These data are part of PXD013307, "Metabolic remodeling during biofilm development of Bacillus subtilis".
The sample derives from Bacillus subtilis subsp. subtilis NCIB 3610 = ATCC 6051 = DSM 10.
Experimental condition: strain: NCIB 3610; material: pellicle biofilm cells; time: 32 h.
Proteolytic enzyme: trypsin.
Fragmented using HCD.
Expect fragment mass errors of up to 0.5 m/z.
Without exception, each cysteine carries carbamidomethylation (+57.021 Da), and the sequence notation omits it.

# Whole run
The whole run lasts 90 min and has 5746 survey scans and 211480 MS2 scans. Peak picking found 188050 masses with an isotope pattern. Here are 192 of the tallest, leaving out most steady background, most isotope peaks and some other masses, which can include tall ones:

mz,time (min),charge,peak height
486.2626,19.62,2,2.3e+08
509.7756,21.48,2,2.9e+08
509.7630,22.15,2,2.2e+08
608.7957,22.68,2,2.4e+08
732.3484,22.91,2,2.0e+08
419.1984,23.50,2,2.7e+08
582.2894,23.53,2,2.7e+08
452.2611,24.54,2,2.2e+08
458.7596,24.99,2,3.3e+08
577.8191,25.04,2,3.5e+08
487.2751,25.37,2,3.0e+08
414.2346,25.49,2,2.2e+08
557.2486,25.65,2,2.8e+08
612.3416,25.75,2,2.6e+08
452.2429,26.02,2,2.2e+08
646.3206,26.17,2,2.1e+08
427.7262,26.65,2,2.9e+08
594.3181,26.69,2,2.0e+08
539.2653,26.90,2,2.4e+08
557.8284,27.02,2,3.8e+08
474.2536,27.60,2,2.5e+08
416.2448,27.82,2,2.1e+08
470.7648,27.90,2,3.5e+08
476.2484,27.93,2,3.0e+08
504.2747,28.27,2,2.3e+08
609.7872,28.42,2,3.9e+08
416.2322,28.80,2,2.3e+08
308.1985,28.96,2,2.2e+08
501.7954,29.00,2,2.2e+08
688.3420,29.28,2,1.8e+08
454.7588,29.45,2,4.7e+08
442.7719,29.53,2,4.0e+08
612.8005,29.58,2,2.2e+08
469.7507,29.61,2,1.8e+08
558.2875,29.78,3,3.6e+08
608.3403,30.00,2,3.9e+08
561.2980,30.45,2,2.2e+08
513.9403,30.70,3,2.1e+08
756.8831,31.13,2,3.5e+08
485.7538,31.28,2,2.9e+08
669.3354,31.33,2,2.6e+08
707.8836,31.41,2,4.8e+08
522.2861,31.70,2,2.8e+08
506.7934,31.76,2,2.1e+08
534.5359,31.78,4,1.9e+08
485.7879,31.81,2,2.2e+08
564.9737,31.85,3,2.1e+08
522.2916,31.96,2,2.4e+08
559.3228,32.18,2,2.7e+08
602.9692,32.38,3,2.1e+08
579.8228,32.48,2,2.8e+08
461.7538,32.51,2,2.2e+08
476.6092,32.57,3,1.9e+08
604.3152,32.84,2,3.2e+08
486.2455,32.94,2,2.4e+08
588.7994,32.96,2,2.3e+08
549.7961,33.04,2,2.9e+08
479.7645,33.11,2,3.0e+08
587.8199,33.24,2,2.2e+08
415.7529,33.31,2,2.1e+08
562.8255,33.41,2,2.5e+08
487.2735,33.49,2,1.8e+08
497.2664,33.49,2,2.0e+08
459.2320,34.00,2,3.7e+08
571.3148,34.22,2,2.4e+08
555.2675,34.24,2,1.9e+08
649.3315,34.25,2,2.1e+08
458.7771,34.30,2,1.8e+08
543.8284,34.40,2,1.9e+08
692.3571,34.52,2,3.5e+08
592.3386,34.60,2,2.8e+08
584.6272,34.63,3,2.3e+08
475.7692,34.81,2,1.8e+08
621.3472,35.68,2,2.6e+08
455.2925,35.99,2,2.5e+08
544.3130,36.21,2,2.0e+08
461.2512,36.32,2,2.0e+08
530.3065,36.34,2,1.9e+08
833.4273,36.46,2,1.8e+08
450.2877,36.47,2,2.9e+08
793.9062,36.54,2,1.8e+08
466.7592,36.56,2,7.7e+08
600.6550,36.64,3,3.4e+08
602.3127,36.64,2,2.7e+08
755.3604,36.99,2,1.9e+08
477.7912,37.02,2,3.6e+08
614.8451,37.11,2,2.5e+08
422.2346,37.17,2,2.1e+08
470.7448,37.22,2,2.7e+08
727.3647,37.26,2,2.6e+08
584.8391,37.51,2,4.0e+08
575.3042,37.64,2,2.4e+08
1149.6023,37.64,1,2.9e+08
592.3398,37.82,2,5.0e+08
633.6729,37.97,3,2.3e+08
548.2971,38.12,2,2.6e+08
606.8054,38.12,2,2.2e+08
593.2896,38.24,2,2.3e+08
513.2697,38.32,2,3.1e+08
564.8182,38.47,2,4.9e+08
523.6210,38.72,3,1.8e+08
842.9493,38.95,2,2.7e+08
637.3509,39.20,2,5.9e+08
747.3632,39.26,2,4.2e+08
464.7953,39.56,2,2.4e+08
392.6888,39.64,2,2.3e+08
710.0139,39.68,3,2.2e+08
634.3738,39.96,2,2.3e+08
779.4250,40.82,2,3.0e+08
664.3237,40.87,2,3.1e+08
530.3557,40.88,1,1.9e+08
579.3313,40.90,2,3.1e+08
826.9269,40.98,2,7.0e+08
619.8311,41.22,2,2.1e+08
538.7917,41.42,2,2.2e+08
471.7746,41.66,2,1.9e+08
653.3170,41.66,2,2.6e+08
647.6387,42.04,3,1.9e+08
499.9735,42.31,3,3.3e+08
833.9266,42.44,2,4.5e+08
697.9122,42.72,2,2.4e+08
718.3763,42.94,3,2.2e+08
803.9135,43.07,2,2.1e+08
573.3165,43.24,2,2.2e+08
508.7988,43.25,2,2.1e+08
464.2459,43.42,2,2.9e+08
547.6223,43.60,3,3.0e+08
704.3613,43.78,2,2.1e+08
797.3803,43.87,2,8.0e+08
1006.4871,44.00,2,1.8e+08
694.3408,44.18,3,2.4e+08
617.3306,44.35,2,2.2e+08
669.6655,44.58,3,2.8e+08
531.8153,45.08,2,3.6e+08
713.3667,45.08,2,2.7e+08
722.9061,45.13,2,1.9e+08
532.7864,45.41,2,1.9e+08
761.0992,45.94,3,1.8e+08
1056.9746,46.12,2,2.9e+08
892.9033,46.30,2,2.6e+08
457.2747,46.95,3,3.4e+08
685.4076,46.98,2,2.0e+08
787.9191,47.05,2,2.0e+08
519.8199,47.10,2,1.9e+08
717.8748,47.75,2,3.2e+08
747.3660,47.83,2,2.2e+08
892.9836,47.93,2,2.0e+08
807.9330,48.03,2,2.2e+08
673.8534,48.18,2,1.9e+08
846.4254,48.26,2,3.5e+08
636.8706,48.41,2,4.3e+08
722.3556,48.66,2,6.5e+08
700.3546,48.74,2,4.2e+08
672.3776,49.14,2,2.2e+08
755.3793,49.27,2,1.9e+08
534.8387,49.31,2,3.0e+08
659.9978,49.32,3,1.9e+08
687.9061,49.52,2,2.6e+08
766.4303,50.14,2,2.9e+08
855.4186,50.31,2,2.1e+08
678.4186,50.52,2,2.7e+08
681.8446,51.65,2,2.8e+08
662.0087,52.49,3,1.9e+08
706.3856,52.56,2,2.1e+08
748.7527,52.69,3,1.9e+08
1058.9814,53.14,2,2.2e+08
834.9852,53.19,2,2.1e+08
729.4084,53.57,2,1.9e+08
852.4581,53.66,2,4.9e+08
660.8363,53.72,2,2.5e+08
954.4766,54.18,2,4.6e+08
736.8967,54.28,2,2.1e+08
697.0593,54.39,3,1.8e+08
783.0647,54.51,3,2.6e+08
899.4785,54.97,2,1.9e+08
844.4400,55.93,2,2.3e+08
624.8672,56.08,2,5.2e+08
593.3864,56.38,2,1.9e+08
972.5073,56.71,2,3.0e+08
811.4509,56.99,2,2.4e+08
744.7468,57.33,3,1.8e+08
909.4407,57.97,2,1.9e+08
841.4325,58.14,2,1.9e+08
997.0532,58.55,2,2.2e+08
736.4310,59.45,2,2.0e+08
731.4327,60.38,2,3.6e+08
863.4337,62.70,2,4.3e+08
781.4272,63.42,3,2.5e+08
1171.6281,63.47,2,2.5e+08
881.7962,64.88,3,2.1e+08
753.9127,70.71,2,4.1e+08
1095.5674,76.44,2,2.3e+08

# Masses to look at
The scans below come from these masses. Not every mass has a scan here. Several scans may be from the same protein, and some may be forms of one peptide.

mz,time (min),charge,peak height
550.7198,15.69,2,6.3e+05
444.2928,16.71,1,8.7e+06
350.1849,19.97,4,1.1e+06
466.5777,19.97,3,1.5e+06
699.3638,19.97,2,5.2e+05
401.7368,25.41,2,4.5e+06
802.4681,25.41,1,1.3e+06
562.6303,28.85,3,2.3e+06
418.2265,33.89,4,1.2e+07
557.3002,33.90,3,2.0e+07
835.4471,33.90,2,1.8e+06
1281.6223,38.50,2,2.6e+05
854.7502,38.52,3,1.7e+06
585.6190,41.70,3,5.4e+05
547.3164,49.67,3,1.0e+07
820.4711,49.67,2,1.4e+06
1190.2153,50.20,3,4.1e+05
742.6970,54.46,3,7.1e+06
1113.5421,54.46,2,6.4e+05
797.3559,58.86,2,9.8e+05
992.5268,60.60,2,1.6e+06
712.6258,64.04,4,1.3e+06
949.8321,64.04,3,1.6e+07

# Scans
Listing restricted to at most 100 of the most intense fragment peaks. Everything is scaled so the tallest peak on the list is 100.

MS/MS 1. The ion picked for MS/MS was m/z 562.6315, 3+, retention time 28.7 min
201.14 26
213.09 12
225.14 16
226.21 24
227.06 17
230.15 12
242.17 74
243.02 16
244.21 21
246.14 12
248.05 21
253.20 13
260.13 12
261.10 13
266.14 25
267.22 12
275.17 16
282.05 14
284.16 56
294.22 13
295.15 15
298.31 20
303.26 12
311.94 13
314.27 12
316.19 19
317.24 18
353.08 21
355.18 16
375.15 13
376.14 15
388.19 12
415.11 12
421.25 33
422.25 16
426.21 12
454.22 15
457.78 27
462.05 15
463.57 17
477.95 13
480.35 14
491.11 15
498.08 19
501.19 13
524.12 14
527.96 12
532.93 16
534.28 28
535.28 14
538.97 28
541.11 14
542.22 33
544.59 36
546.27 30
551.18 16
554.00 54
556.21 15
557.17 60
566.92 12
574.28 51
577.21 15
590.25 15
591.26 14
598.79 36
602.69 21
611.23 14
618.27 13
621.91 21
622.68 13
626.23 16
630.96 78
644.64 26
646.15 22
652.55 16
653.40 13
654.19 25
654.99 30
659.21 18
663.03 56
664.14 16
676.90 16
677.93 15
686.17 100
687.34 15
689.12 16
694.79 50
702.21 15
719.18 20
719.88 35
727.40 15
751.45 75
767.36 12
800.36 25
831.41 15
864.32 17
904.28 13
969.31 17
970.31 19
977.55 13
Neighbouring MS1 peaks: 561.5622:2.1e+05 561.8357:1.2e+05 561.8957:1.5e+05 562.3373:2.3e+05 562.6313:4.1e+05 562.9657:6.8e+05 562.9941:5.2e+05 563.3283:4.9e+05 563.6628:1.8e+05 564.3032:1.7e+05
Top hit: ALLQLAM[Oxidation]EHEIHHK
Reliability: high
Marked peaks: 284.16 (y2), 421.25 (y3), 534.28 (y4), 800.36 (y6), 574.28 (y9++), 630.96 (y10++), 694.79 (y11++), 751.45 (y12++), 426.21 (b4), 266.14 (y2-H2O), 538.97 (y8++ or y13+++)

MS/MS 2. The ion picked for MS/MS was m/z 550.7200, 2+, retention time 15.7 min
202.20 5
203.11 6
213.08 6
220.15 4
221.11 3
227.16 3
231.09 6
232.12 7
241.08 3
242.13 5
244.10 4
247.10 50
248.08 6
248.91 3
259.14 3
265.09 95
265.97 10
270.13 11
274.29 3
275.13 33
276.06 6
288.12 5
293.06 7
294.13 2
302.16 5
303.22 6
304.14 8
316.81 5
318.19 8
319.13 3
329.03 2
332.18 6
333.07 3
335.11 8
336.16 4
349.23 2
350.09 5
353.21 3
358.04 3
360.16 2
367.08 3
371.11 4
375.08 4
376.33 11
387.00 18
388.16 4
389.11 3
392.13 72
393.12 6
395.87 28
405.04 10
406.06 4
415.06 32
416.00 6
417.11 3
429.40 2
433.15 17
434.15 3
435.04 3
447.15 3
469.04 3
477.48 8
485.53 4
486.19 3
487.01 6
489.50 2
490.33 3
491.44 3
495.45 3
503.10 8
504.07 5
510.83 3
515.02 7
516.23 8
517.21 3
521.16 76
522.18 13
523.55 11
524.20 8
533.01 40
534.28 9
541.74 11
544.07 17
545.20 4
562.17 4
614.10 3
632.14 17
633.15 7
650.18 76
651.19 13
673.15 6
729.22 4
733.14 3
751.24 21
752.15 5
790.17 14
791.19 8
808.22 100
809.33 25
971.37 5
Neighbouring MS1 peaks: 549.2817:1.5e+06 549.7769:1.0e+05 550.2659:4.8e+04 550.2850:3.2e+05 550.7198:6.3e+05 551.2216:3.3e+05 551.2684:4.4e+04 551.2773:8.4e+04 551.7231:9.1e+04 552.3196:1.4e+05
Top hit: EYGTEEGCR
Reliability: high
Marked peaks: 335.11 (y2), 392.13 (y3), 521.16 (y4), 650.18 (y5), 751.24 (y6), 376.33 (y6++), 808.22 (y7), 971.37 (y8), 293.06 (b2), 350.09 (b3), 375.08 (y3-NH3), 503.10 (y4-H2O), 632.14 (y5-H2O), 790.17 (y7-H2O), 275.13 (b2-H2O), 433.15 (b4-H2O), 562.17 (b5-H2O), 265.09 (a2), 541.74 (precursor-H2O++), 393.12 (y3 isotope), 434.15 (b4-H2O isotope), 522.18 (y4 isotope), 651.19 (y5 isotope), 752.15 (y6 isotope), 809.33 (y7 isotope)

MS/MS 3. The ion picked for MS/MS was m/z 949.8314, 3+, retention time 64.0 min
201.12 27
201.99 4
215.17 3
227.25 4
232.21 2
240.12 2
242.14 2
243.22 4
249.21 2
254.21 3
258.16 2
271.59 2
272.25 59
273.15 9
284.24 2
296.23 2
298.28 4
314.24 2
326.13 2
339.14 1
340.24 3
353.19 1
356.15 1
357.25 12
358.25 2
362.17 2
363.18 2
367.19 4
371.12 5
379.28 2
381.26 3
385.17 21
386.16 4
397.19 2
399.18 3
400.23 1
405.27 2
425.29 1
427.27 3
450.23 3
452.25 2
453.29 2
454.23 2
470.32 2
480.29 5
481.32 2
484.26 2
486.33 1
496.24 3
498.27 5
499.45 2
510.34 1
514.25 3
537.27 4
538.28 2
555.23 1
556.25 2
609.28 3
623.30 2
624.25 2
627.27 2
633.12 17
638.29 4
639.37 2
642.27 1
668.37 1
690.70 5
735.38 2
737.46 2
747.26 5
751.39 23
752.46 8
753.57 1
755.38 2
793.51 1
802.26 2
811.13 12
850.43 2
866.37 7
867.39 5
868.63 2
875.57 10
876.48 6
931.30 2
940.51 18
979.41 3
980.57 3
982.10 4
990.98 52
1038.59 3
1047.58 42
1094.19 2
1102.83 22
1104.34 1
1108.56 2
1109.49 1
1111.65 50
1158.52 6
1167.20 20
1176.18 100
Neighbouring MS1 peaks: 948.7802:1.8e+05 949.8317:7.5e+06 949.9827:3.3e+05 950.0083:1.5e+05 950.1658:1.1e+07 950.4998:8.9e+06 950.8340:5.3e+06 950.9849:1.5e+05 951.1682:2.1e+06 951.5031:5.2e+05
Top hit: TVAILEQLTEEQLDREIDLTSAFGR
Reliability: high
Marked peaks: 379.28 (y3), 450.23 (y4), 537.27 (y5), 638.29 (y6), 751.39 (y7), 866.37 (y8), 979.41 (y9), 633.12 (y11++), 811.13 (y14++), 875.57 (y15++), 990.98 (y17++), 201.12 (b2), 272.25 (b3), 385.17 (b4), 498.27 (b5), 755.38 (b7), 254.21 (b3-H2O), 367.19 (b4-H2O), 480.29 (b5-H2O), 609.28 (b6-H2O), 357.25 (a4), 470.32 (a5), 386.16 (b4 isotope), 481.32 (b5-H2O isotope), 499.45 (b5 isotope), 639.37 (y6 isotope), 752.46 (y7 isotope), 867.39 (y8 isotope)

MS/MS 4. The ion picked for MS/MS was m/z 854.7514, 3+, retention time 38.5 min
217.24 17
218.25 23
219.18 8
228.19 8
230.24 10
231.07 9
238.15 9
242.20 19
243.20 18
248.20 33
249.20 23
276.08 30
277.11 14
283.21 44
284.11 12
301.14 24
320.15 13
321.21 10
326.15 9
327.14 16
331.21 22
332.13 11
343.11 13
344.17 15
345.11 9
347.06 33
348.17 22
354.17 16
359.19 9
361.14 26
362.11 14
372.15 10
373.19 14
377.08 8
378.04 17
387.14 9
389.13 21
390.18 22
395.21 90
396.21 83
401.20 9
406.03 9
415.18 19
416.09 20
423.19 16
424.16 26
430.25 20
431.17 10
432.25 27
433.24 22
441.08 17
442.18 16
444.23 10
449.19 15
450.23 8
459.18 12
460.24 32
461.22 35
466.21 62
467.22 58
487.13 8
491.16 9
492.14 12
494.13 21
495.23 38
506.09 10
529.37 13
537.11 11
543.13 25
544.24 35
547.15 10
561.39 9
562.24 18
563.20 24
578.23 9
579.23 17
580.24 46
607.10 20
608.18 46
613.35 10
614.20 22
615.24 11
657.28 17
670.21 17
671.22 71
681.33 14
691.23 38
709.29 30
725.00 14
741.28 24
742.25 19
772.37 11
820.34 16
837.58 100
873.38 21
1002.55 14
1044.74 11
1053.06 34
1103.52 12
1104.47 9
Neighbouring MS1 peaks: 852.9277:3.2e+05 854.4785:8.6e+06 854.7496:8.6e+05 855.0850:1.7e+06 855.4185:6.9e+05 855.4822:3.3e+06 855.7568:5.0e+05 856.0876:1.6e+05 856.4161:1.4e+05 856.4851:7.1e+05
Top hit: EGNASPFQNKQEETETDLNVLAK
Reliability: high
Marked peaks: 218.25 (y2), 331.21 (y3), 430.25 (y4), 544.24 (y5), 772.37 (y7), 873.38 (y8), 1002.55 (y9), 1103.52 (y10), 681.33 (y12++), 301.14 (b3), 372.15 (b4), 459.18 (b5), 354.17 (b4-H2O), 1104.47 (y10 isotope)

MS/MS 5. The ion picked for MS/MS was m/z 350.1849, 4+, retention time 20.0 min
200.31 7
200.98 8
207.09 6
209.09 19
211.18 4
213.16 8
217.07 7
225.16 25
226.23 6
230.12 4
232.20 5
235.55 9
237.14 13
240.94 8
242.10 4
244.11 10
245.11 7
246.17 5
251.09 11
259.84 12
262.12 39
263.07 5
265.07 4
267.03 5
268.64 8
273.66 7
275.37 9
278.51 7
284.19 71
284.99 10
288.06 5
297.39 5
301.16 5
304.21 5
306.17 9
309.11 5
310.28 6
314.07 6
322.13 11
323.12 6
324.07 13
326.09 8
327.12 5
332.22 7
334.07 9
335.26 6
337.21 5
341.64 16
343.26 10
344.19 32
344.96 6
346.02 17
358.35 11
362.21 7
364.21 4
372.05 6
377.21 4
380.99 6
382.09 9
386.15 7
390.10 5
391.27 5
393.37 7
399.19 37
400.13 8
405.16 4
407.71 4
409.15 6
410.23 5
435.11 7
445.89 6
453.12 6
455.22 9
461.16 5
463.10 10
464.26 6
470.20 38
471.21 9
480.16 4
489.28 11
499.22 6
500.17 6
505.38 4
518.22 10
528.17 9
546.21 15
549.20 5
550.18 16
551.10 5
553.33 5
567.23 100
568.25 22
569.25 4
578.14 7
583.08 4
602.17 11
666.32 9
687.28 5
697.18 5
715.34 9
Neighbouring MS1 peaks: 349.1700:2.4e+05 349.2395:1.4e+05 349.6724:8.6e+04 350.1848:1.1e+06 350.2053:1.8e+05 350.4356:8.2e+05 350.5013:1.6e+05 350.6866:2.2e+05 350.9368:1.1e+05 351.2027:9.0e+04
Top hit: WALHSHVPAHSR
Reliability: high
Marked peaks: 262.12 (y2), 399.19 (y3), 470.20 (y4), 567.23 (y5), 284.19 (y5++), 666.32 (y6), 244.11 (y2-H2O), 334.07 (y6++ or b9+++), 343.26 (a3 or y9+++), 400.13 (y3 isotope), 471.21 (y4 isotope), 568.25 (y5 isotope)

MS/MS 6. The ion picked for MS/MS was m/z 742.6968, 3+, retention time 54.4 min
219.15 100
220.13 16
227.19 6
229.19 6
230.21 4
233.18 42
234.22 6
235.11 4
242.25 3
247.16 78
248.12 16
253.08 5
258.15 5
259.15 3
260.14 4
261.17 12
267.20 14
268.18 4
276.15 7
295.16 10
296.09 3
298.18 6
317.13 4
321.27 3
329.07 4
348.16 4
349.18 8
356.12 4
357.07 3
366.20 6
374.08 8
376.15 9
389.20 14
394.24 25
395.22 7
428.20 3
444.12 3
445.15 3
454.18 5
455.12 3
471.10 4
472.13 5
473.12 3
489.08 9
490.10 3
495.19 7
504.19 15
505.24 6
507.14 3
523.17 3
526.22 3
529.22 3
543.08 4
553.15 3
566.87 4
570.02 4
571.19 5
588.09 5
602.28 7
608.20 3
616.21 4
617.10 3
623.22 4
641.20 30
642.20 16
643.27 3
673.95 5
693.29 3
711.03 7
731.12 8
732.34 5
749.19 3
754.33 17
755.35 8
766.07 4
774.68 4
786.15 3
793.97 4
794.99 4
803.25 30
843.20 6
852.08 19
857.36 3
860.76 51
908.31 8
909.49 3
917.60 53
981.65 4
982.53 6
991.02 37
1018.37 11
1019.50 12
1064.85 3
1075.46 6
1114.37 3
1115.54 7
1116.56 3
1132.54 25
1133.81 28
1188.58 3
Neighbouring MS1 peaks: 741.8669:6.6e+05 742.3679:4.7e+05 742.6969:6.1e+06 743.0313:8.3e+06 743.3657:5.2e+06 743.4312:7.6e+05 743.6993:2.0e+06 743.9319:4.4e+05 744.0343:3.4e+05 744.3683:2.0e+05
Top hit: VFFIDGSNDVNTYIHDLEK
Reliability: high
Marked peaks: 276.15 (y2), 389.20 (y3), 504.19 (y4), 641.20 (y5), 754.33 (y6), 1018.37 (y8), 1132.54 (y9), 566.87 (y9++), 731.12 (y12++), 803.25 (y14++), 860.76 (y15++), 247.16 (b2), 394.24 (b3), 258.15 (y2-H2O), 376.15 (b3-H2O), 219.15 (a2), 366.20 (a3), 395.22 (b3 isotope), 505.24 (y4 isotope), 642.20 (y5 isotope), 755.35 (y6 isotope)

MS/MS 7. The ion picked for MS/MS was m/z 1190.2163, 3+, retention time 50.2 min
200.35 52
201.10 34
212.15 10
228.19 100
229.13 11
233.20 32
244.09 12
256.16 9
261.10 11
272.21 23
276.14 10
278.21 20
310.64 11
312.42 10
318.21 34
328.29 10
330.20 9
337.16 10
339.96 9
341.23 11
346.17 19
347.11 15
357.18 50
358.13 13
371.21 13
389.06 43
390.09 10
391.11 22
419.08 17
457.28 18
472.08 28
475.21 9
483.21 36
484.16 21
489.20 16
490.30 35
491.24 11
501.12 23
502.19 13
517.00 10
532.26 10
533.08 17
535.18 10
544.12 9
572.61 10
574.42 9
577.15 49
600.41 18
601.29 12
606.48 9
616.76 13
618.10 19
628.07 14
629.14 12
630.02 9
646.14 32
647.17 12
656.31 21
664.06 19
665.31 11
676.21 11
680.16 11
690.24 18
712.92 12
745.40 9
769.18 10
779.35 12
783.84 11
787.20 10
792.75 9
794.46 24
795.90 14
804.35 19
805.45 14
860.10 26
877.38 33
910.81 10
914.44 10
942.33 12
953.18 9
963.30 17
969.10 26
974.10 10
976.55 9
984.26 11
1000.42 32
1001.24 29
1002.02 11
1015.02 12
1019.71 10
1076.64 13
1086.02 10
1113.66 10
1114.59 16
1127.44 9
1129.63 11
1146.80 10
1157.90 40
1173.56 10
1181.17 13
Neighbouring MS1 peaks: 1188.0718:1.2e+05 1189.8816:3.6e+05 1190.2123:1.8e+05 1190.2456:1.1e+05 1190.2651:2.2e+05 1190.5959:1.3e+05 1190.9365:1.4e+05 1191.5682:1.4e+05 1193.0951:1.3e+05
Top hit: unknown

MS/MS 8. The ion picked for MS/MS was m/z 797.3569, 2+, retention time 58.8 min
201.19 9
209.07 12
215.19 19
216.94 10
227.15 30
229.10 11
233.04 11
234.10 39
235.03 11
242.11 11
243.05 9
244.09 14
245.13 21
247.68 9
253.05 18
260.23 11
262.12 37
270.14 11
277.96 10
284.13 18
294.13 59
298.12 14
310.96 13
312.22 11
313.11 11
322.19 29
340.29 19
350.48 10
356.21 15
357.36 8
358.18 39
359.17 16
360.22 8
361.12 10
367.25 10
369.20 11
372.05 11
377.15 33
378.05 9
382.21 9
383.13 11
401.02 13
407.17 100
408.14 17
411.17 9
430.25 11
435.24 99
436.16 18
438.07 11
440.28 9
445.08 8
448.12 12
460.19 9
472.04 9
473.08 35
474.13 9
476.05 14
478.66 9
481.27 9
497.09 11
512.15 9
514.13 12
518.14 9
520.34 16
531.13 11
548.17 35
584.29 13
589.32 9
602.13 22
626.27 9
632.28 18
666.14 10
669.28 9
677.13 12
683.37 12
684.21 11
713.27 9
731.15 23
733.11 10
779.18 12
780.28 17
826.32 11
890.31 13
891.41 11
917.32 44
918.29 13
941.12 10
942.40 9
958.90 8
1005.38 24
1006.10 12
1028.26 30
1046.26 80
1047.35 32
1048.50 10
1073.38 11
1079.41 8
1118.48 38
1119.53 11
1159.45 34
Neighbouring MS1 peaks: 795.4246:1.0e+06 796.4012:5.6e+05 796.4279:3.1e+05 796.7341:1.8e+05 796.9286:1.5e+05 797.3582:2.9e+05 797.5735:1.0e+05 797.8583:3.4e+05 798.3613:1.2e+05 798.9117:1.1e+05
Top hit: [Gln->pyro-Glu]-QPILIEWEEDHDS
Reliability: high
Marked peaks: 358.18 (y3), 473.08 (y4), 602.13 (y5), 731.15 (y6), 917.32 (y7), 1046.26 (y8), 1159.45 (y9), 209.07 (b2), 322.19 (b3), 435.24 (b4), 548.17 (b5), 294.13 (a3), 407.17 (a4), 520.34 (a5), 436.16 (b4 isotope), 474.13 (y4 isotope), 918.29 (y7 isotope), 1047.35 (y8 isotope)

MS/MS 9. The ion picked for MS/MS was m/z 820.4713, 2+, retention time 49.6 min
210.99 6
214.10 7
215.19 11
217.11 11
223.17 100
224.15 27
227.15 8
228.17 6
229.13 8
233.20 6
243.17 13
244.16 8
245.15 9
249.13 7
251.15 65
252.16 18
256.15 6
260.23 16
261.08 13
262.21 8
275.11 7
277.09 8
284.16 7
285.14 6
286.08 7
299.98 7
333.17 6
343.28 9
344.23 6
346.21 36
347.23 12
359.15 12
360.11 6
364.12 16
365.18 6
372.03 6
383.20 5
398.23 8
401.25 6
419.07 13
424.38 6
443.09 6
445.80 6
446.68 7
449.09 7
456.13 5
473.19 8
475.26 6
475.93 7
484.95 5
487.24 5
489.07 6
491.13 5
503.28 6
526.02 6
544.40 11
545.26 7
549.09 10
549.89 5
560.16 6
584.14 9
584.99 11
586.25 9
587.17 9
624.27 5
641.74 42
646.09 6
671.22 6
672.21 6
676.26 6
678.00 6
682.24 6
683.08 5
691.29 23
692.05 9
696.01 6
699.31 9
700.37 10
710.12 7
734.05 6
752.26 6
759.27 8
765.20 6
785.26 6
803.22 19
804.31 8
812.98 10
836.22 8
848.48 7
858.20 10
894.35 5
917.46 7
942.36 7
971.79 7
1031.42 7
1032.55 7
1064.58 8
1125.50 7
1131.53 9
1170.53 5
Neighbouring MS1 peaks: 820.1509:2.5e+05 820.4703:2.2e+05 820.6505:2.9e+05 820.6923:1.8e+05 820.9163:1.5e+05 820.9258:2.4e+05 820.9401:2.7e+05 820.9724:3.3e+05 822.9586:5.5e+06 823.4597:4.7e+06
Top hit: HILTSFHLFANVIK
Reliability: high
Marked peaks: 260.23 (y2), 359.15 (y3), 473.19 (y4), 544.40 (y5), 691.29 (y6), 251.15 (b2), 364.12 (b3), 699.31 (b6), 641.74 (b11++), 243.17 (y2-NH3), 233.20 (b2-H2O), 346.21 (b3-H2O), 223.17 (a2), 671.22 (a6), 365.18 (b3 isotope)

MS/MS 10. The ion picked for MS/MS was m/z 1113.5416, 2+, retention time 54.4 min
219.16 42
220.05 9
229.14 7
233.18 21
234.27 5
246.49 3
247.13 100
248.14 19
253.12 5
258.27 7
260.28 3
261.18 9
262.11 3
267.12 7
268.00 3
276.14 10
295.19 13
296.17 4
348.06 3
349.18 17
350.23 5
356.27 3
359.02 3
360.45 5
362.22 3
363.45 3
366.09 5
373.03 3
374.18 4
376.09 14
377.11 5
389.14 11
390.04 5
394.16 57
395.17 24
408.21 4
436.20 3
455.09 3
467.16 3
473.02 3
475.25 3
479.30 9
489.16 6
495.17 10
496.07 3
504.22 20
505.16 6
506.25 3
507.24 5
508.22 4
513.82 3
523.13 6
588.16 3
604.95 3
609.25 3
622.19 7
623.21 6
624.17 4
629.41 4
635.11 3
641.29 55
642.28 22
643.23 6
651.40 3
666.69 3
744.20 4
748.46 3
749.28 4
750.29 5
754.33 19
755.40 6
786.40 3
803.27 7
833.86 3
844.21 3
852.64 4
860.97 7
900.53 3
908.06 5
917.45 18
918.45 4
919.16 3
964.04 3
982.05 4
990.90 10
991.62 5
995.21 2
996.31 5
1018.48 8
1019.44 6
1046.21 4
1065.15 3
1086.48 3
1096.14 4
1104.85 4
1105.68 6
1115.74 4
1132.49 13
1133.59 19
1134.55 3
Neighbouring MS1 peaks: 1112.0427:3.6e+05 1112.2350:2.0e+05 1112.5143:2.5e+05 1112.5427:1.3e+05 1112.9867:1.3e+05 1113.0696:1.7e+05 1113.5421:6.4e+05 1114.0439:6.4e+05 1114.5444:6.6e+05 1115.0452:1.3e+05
Same neutral mass as scan 6, in a different charge state and at about the same time. The peaks in common include scan 6's b3, y2, y3, y4, y5, y6, y8 and y9.
Top hit: VFFIDGSNDVNTYIHDLEK
Reliability: high
Marked peaks: 276.14 (y2), 389.14 (y3), 504.22 (y4), 641.29 (y5), 754.33 (y6), 917.45 (y7), 1018.48 (y8), 1132.49 (y9), 990.90 (y17++), 247.13 (b2), 394.16 (b3), 507.24 (b4), 622.19 (b5), 229.14 (b2-H2O), 376.09 (b3-H2O), 489.16 (b4-H2O), 219.16 (a2), 366.09 (a3), 479.30 (a4), 651.40 (a6), 377.11 (b3-H2O isotope), 505.16 (y4 isotope), 642.28 (y5 isotope), 755.40 (y6 isotope), 918.45 (y7 isotope), 1019.44 (y8 isotope)

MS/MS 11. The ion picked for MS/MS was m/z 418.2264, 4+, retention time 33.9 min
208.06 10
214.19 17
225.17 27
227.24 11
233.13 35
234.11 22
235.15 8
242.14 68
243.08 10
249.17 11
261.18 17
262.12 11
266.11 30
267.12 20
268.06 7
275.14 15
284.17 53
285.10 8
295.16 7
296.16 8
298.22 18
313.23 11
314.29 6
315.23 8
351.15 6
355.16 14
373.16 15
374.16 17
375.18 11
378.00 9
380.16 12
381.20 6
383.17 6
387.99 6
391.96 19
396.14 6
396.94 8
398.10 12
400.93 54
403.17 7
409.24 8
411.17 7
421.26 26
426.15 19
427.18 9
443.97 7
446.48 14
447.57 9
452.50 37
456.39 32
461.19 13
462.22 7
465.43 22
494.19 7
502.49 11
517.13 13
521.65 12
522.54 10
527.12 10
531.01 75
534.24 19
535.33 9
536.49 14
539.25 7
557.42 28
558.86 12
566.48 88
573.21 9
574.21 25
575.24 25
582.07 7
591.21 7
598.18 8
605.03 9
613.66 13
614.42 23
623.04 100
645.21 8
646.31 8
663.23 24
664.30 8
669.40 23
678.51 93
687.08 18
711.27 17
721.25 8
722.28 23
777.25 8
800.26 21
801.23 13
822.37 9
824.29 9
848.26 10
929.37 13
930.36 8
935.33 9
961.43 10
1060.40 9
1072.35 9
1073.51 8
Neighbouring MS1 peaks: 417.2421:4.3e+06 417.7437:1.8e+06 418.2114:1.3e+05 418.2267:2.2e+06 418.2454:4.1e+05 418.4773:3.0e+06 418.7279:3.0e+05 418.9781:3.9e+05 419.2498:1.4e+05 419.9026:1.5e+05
Relative to scan 1, this peptide measures about 16.00 Da lighter. Recurring here: that scan's b4, y2, y3 and y4. Moved by the same mass, divided by the ion's charge: that scan's y9++ to 566.48, y10++ to 623.04, y11++ to 687.08.
Top hit: ALLQLAMEHEIHHK
Reliability: high
Marked peaks: 284.17 (y2), 421.26 (y3), 534.24 (y4), 663.23 (y5), 400.93 (y6++), 929.37 (y7), 465.43 (y7++), 1060.40 (y8), 531.01 (y8++), 566.48 (y9++), 623.04 (y10++), 687.08 (y11++), 298.22 (b3), 426.15 (b4), 539.25 (b5), 266.11 (y2-H2O), 403.17 (y3-H2O), 645.21 (y5-H2O), 646.31 (y5-NH3), 456.39 (y7-H2O++), 409.24 (b4-NH3), 800.26 (y6 or y13++), 664.30 (y5 isotope), 930.36 (y7 isotope)

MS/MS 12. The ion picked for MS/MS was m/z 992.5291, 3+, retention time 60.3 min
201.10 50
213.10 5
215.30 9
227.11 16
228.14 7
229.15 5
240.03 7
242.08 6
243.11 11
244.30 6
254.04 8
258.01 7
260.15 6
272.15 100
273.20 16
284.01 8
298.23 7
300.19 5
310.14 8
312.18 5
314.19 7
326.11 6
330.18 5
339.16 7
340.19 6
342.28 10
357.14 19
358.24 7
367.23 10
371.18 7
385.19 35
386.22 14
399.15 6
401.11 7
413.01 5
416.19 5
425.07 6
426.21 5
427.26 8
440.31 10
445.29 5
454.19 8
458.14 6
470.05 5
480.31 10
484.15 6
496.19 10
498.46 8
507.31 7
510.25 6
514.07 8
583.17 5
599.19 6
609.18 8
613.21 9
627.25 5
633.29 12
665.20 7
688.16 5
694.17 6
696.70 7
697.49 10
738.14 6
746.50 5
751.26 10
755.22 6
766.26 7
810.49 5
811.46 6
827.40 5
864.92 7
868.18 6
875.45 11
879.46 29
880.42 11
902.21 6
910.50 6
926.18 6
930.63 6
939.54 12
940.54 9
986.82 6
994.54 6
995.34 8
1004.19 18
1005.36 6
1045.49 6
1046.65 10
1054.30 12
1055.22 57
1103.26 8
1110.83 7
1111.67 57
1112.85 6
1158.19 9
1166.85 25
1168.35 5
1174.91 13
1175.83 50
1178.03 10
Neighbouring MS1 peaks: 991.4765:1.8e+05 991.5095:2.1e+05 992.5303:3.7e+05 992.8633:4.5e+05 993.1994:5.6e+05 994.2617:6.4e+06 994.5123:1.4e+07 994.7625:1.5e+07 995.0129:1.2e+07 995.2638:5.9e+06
Relative to scan 3, this peptide measures about 128.09 Da heavier. Recurring here: scan 3's b2, b3, b4 and b5. Moved by the same mass: that scan's y3 to 507.31 (y4 here), y5 to 665.20 (y6 here), y6 to 766.26 (y7 here), y7 to 879.46 (y8 here), y8 to 994.54 (y9 here).
Top hit: TVAILEQLTEEQLDREIDLTSAFGRK
Reliability: high
Marked peaks: 507.31 (y4), 665.20 (y6), 766.26 (y7), 879.46 (y8), 440.31 (y8++), 994.54 (y9), 875.45 (y15++), 939.54 (y16++), 1004.19 (y17++), 1174.91 (y20++), 201.10 (b2), 272.15 (b3), 385.19 (b4), 498.46 (b5), 627.25 (b6), 342.28 (y3-H2O), 367.23 (b4-H2O), 480.31 (b5-H2O), 357.14 (a4), 880.42 (y8 isotope)

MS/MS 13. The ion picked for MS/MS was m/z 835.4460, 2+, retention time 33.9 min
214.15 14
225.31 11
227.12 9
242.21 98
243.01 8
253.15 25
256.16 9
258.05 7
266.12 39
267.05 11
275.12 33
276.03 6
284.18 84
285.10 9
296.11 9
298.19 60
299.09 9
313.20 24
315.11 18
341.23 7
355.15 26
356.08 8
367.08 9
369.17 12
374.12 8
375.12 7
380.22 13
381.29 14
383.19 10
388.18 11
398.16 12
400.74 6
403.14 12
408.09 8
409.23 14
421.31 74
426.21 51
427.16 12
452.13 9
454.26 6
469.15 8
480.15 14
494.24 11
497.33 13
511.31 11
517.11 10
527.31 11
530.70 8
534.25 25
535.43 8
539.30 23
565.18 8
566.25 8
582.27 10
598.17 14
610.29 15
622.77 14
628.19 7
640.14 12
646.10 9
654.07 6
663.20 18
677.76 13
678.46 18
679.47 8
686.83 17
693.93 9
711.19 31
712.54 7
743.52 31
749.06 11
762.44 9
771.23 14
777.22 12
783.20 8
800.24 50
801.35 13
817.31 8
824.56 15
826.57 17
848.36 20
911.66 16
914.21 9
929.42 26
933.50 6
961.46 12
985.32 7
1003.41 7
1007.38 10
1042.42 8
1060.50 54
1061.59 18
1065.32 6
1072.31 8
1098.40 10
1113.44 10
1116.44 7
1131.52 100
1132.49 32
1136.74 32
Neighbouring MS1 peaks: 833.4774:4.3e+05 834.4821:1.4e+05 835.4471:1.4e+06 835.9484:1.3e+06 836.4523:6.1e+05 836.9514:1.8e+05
Same neutral mass as scan 11, at another charge and at about the same time. Recurring here: that scan's y4, y5, y7, y8, y8++, y9++, y10++ and y11++.
Top hit: ALLQLAMEHEIHHK
Reliability: high
Marked peaks: 284.18 (y2), 421.31 (y3), 534.25 (y4), 663.20 (y5), 929.42 (y7), 1060.50 (y8), 530.70 (y8++), 1131.52 (y9), 566.25 (y9++), 622.77 (y10++), 686.83 (y11++), 743.52 (y12++), 298.19 (b3), 426.21 (b4), 539.30 (b5), 610.29 (b6), 266.12 (y2-H2O), 403.14 (y3-H2O), 1042.42 (y8-H2O), 408.09 (b4-H2O), 409.23 (b4-NH3), 398.16 (a4), 511.31 (a5), 800.24 (y6 or y13++), 826.57 (precursor-H2O++), 427.16 (b4 isotope), 535.43 (y4 isotope), 1061.59 (y8 isotope), 1132.49 (y9 isotope)

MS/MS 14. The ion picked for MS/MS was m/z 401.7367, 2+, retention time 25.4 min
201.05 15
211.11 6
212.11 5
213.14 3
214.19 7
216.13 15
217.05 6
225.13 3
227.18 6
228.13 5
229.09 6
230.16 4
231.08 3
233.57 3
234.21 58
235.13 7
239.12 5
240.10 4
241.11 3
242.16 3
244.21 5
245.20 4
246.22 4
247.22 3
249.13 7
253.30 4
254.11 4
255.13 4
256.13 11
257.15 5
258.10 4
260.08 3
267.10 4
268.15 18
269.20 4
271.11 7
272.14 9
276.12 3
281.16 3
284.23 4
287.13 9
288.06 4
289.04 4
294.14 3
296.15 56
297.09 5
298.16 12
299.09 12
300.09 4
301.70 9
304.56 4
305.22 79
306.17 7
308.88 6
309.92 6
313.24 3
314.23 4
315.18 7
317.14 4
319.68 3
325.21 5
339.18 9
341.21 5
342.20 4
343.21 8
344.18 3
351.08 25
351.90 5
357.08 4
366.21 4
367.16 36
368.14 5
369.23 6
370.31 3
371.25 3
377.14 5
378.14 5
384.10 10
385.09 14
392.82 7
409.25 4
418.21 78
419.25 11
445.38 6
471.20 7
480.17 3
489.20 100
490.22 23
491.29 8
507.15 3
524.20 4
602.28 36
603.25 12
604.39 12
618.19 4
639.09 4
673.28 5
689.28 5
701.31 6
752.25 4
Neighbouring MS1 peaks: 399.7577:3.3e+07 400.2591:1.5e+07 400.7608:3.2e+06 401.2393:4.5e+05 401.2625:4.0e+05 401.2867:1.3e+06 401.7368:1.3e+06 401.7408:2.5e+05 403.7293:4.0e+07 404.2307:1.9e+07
Top hit: EALALASK
Reliability: fairly high
Marked peaks: 234.21 (y2), 305.22 (y3), 418.21 (y4), 489.20 (y5), 602.28 (y6), 301.70 (y6++), 201.05 (b2), 385.09 (b4), 216.13 (y2-H2O), 287.13 (y3-H2O), 296.15 (b3-H2O), 367.16 (b4-H2O), 368.14 (b4-H2O isotope), 419.25 (y4 isotope), 490.22 (y5 isotope), 603.25 (y6 isotope)

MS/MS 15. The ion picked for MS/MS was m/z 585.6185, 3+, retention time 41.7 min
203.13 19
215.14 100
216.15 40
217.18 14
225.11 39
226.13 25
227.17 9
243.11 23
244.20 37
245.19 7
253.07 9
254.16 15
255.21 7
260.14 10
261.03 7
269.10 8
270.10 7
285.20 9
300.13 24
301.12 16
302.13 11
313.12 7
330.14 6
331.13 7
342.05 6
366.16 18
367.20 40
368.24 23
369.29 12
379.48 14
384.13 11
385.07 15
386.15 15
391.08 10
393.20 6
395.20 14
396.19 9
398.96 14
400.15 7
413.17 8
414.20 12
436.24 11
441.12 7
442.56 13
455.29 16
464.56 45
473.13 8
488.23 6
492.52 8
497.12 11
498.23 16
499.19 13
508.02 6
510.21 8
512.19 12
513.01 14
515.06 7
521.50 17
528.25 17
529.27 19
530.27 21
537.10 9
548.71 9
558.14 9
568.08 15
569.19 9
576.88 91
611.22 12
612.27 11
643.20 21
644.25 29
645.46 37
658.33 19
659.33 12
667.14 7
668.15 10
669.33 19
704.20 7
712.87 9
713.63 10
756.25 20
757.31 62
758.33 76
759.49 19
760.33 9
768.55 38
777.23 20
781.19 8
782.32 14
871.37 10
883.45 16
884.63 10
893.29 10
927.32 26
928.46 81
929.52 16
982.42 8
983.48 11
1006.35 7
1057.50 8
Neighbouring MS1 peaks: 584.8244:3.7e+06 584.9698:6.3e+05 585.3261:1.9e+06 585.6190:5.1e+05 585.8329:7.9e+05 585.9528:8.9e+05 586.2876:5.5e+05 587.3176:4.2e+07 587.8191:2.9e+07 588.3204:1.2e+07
Top hit: [Acetyl]-CQSNQIVSHFLSHR
Reliability: fairly high
Marked peaks: 512.19 (y4), 330.14 (y5++), 883.45 (y7), 442.56 (y7++), 982.42 (y8), 669.33 (y11++), 712.87 (y12++), 777.23 (y13++), 203.13 (b1), 331.13 (b2), 313.12 (b2-H2O), 515.06 (b4-NH3), 643.20 (b5-NH3), 756.25 (b6-NH3), 548.71 (b9++ or y9++), 884.63 (y7 isotope)

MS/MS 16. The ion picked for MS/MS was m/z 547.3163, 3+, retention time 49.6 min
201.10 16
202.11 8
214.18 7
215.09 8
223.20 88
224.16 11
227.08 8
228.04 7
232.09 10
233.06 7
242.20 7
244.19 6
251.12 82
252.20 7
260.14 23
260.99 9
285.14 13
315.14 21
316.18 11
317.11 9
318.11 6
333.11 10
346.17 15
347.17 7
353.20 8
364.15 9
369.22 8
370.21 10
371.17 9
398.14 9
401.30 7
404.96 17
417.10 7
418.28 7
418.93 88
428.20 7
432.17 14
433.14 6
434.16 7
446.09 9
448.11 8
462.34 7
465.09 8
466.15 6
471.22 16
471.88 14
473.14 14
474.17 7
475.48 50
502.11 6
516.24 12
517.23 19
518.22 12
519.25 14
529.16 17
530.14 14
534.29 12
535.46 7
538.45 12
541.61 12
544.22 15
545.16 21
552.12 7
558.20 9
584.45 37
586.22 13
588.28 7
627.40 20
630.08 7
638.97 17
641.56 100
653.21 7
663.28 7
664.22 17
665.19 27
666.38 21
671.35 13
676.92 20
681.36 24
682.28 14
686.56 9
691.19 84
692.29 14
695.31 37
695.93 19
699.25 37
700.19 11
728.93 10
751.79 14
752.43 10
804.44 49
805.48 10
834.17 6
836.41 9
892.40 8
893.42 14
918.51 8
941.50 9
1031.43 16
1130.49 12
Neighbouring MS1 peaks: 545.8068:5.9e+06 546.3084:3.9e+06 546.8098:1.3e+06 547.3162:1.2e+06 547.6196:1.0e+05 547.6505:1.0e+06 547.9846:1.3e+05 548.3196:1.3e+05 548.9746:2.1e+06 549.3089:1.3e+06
Same neutral mass as scan 9, in a different charge state and at about the same time. Recurring here: that scan's b2, b3, b6, b11++, y2, y4 and y5.
Top hit: HILTSFHLFANVIK
Reliability: high
Marked peaks: 260.14 (y2), 473.14 (y4), 544.22 (y5), 804.44 (y7), 941.50 (y8), 471.22 (y8++), 588.28 (y10++), 638.97 (y11++), 695.31 (y12++), 752.43 (y13++), 251.12 (b2), 364.15 (b3), 552.12 (b5), 699.25 (b6), 836.41 (b7), 418.93 (b7++), 475.48 (b8++), 584.45 (b10++), 641.56 (b11++), 242.20 (y2-H2O), 534.29 (b5-H2O), 681.36 (b6-H2O), 223.20 (a2), 671.35 (a6), 346.17 (b3-H2O or y6++), 691.19 (b12++ or y6), 541.61 (precursor-H2O+++), 682.28 (b6-H2O isotope), 700.19 (b6 isotope), 805.48 (y7 isotope)

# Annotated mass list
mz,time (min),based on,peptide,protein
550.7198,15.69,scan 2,EYGTEEGCR,bioW
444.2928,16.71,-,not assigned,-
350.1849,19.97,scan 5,WALHSHVPAHSR,bioW
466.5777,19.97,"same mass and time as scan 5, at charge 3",WALHSHVPAHSR,bioW
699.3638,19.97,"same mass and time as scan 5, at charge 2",WALHSHVPAHSR,bioW
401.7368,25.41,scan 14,EALALASK,bioW
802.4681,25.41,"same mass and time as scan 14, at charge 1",EALALASK,bioW
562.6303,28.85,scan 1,ALLQLAM[Oxidation]EHEIHHK,yjoA
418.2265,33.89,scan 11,ALLQLAMEHEIHHK,yjoA
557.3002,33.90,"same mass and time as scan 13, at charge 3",ALLQLAMEHEIHHK,yjoA
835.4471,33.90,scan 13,ALLQLAMEHEIHHK,yjoA
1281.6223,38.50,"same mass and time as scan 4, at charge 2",EGNASPFQNKQEETETDLNVLAK,yjoA
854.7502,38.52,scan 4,EGNASPFQNKQEETETDLNVLAK,yjoA
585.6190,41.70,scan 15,[Acetyl]-CQSNQIVSHFLSHR,yjoA
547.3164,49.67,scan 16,HILTSFHLFANVIK,yjoA
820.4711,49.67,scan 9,HILTSFHLFANVIK,yjoA
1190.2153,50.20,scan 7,not assigned,-
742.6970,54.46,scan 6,VFFIDGSNDVNTYIHDLEK,bioW
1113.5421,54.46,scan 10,VFFIDGSNDVNTYIHDLEK,bioW
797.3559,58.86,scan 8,[Gln->pyro-Glu]-QPILIEWEEDHDS,bioW
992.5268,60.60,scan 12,TVAILEQLTEEQLDREIDLTSAFGRK,yjoA
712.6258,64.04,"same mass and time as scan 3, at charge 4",TVAILEQLTEEQLDREIDLTSAFGR,yjoA
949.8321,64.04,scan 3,TVAILEQLTEEQLDREIDLTSAFGR,yjoA

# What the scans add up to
- Scans 1, 3, 4, 9, 11, 12, 13, 15 and 16: 6 peptides of Uncharacterized protein YjoA (yjoA, O34334). These scans cover residues 2-15, 47-83, 89-114 and 119-132 of its 154 residues.
- Scans 2, 5, 6, 8, 10 and 14: 5 peptides of 6-carboxyhexanoate--CoA ligase (bioW, P53559). These scans cover residues 159-170, 173-180 and 219-259 of its 259 residues.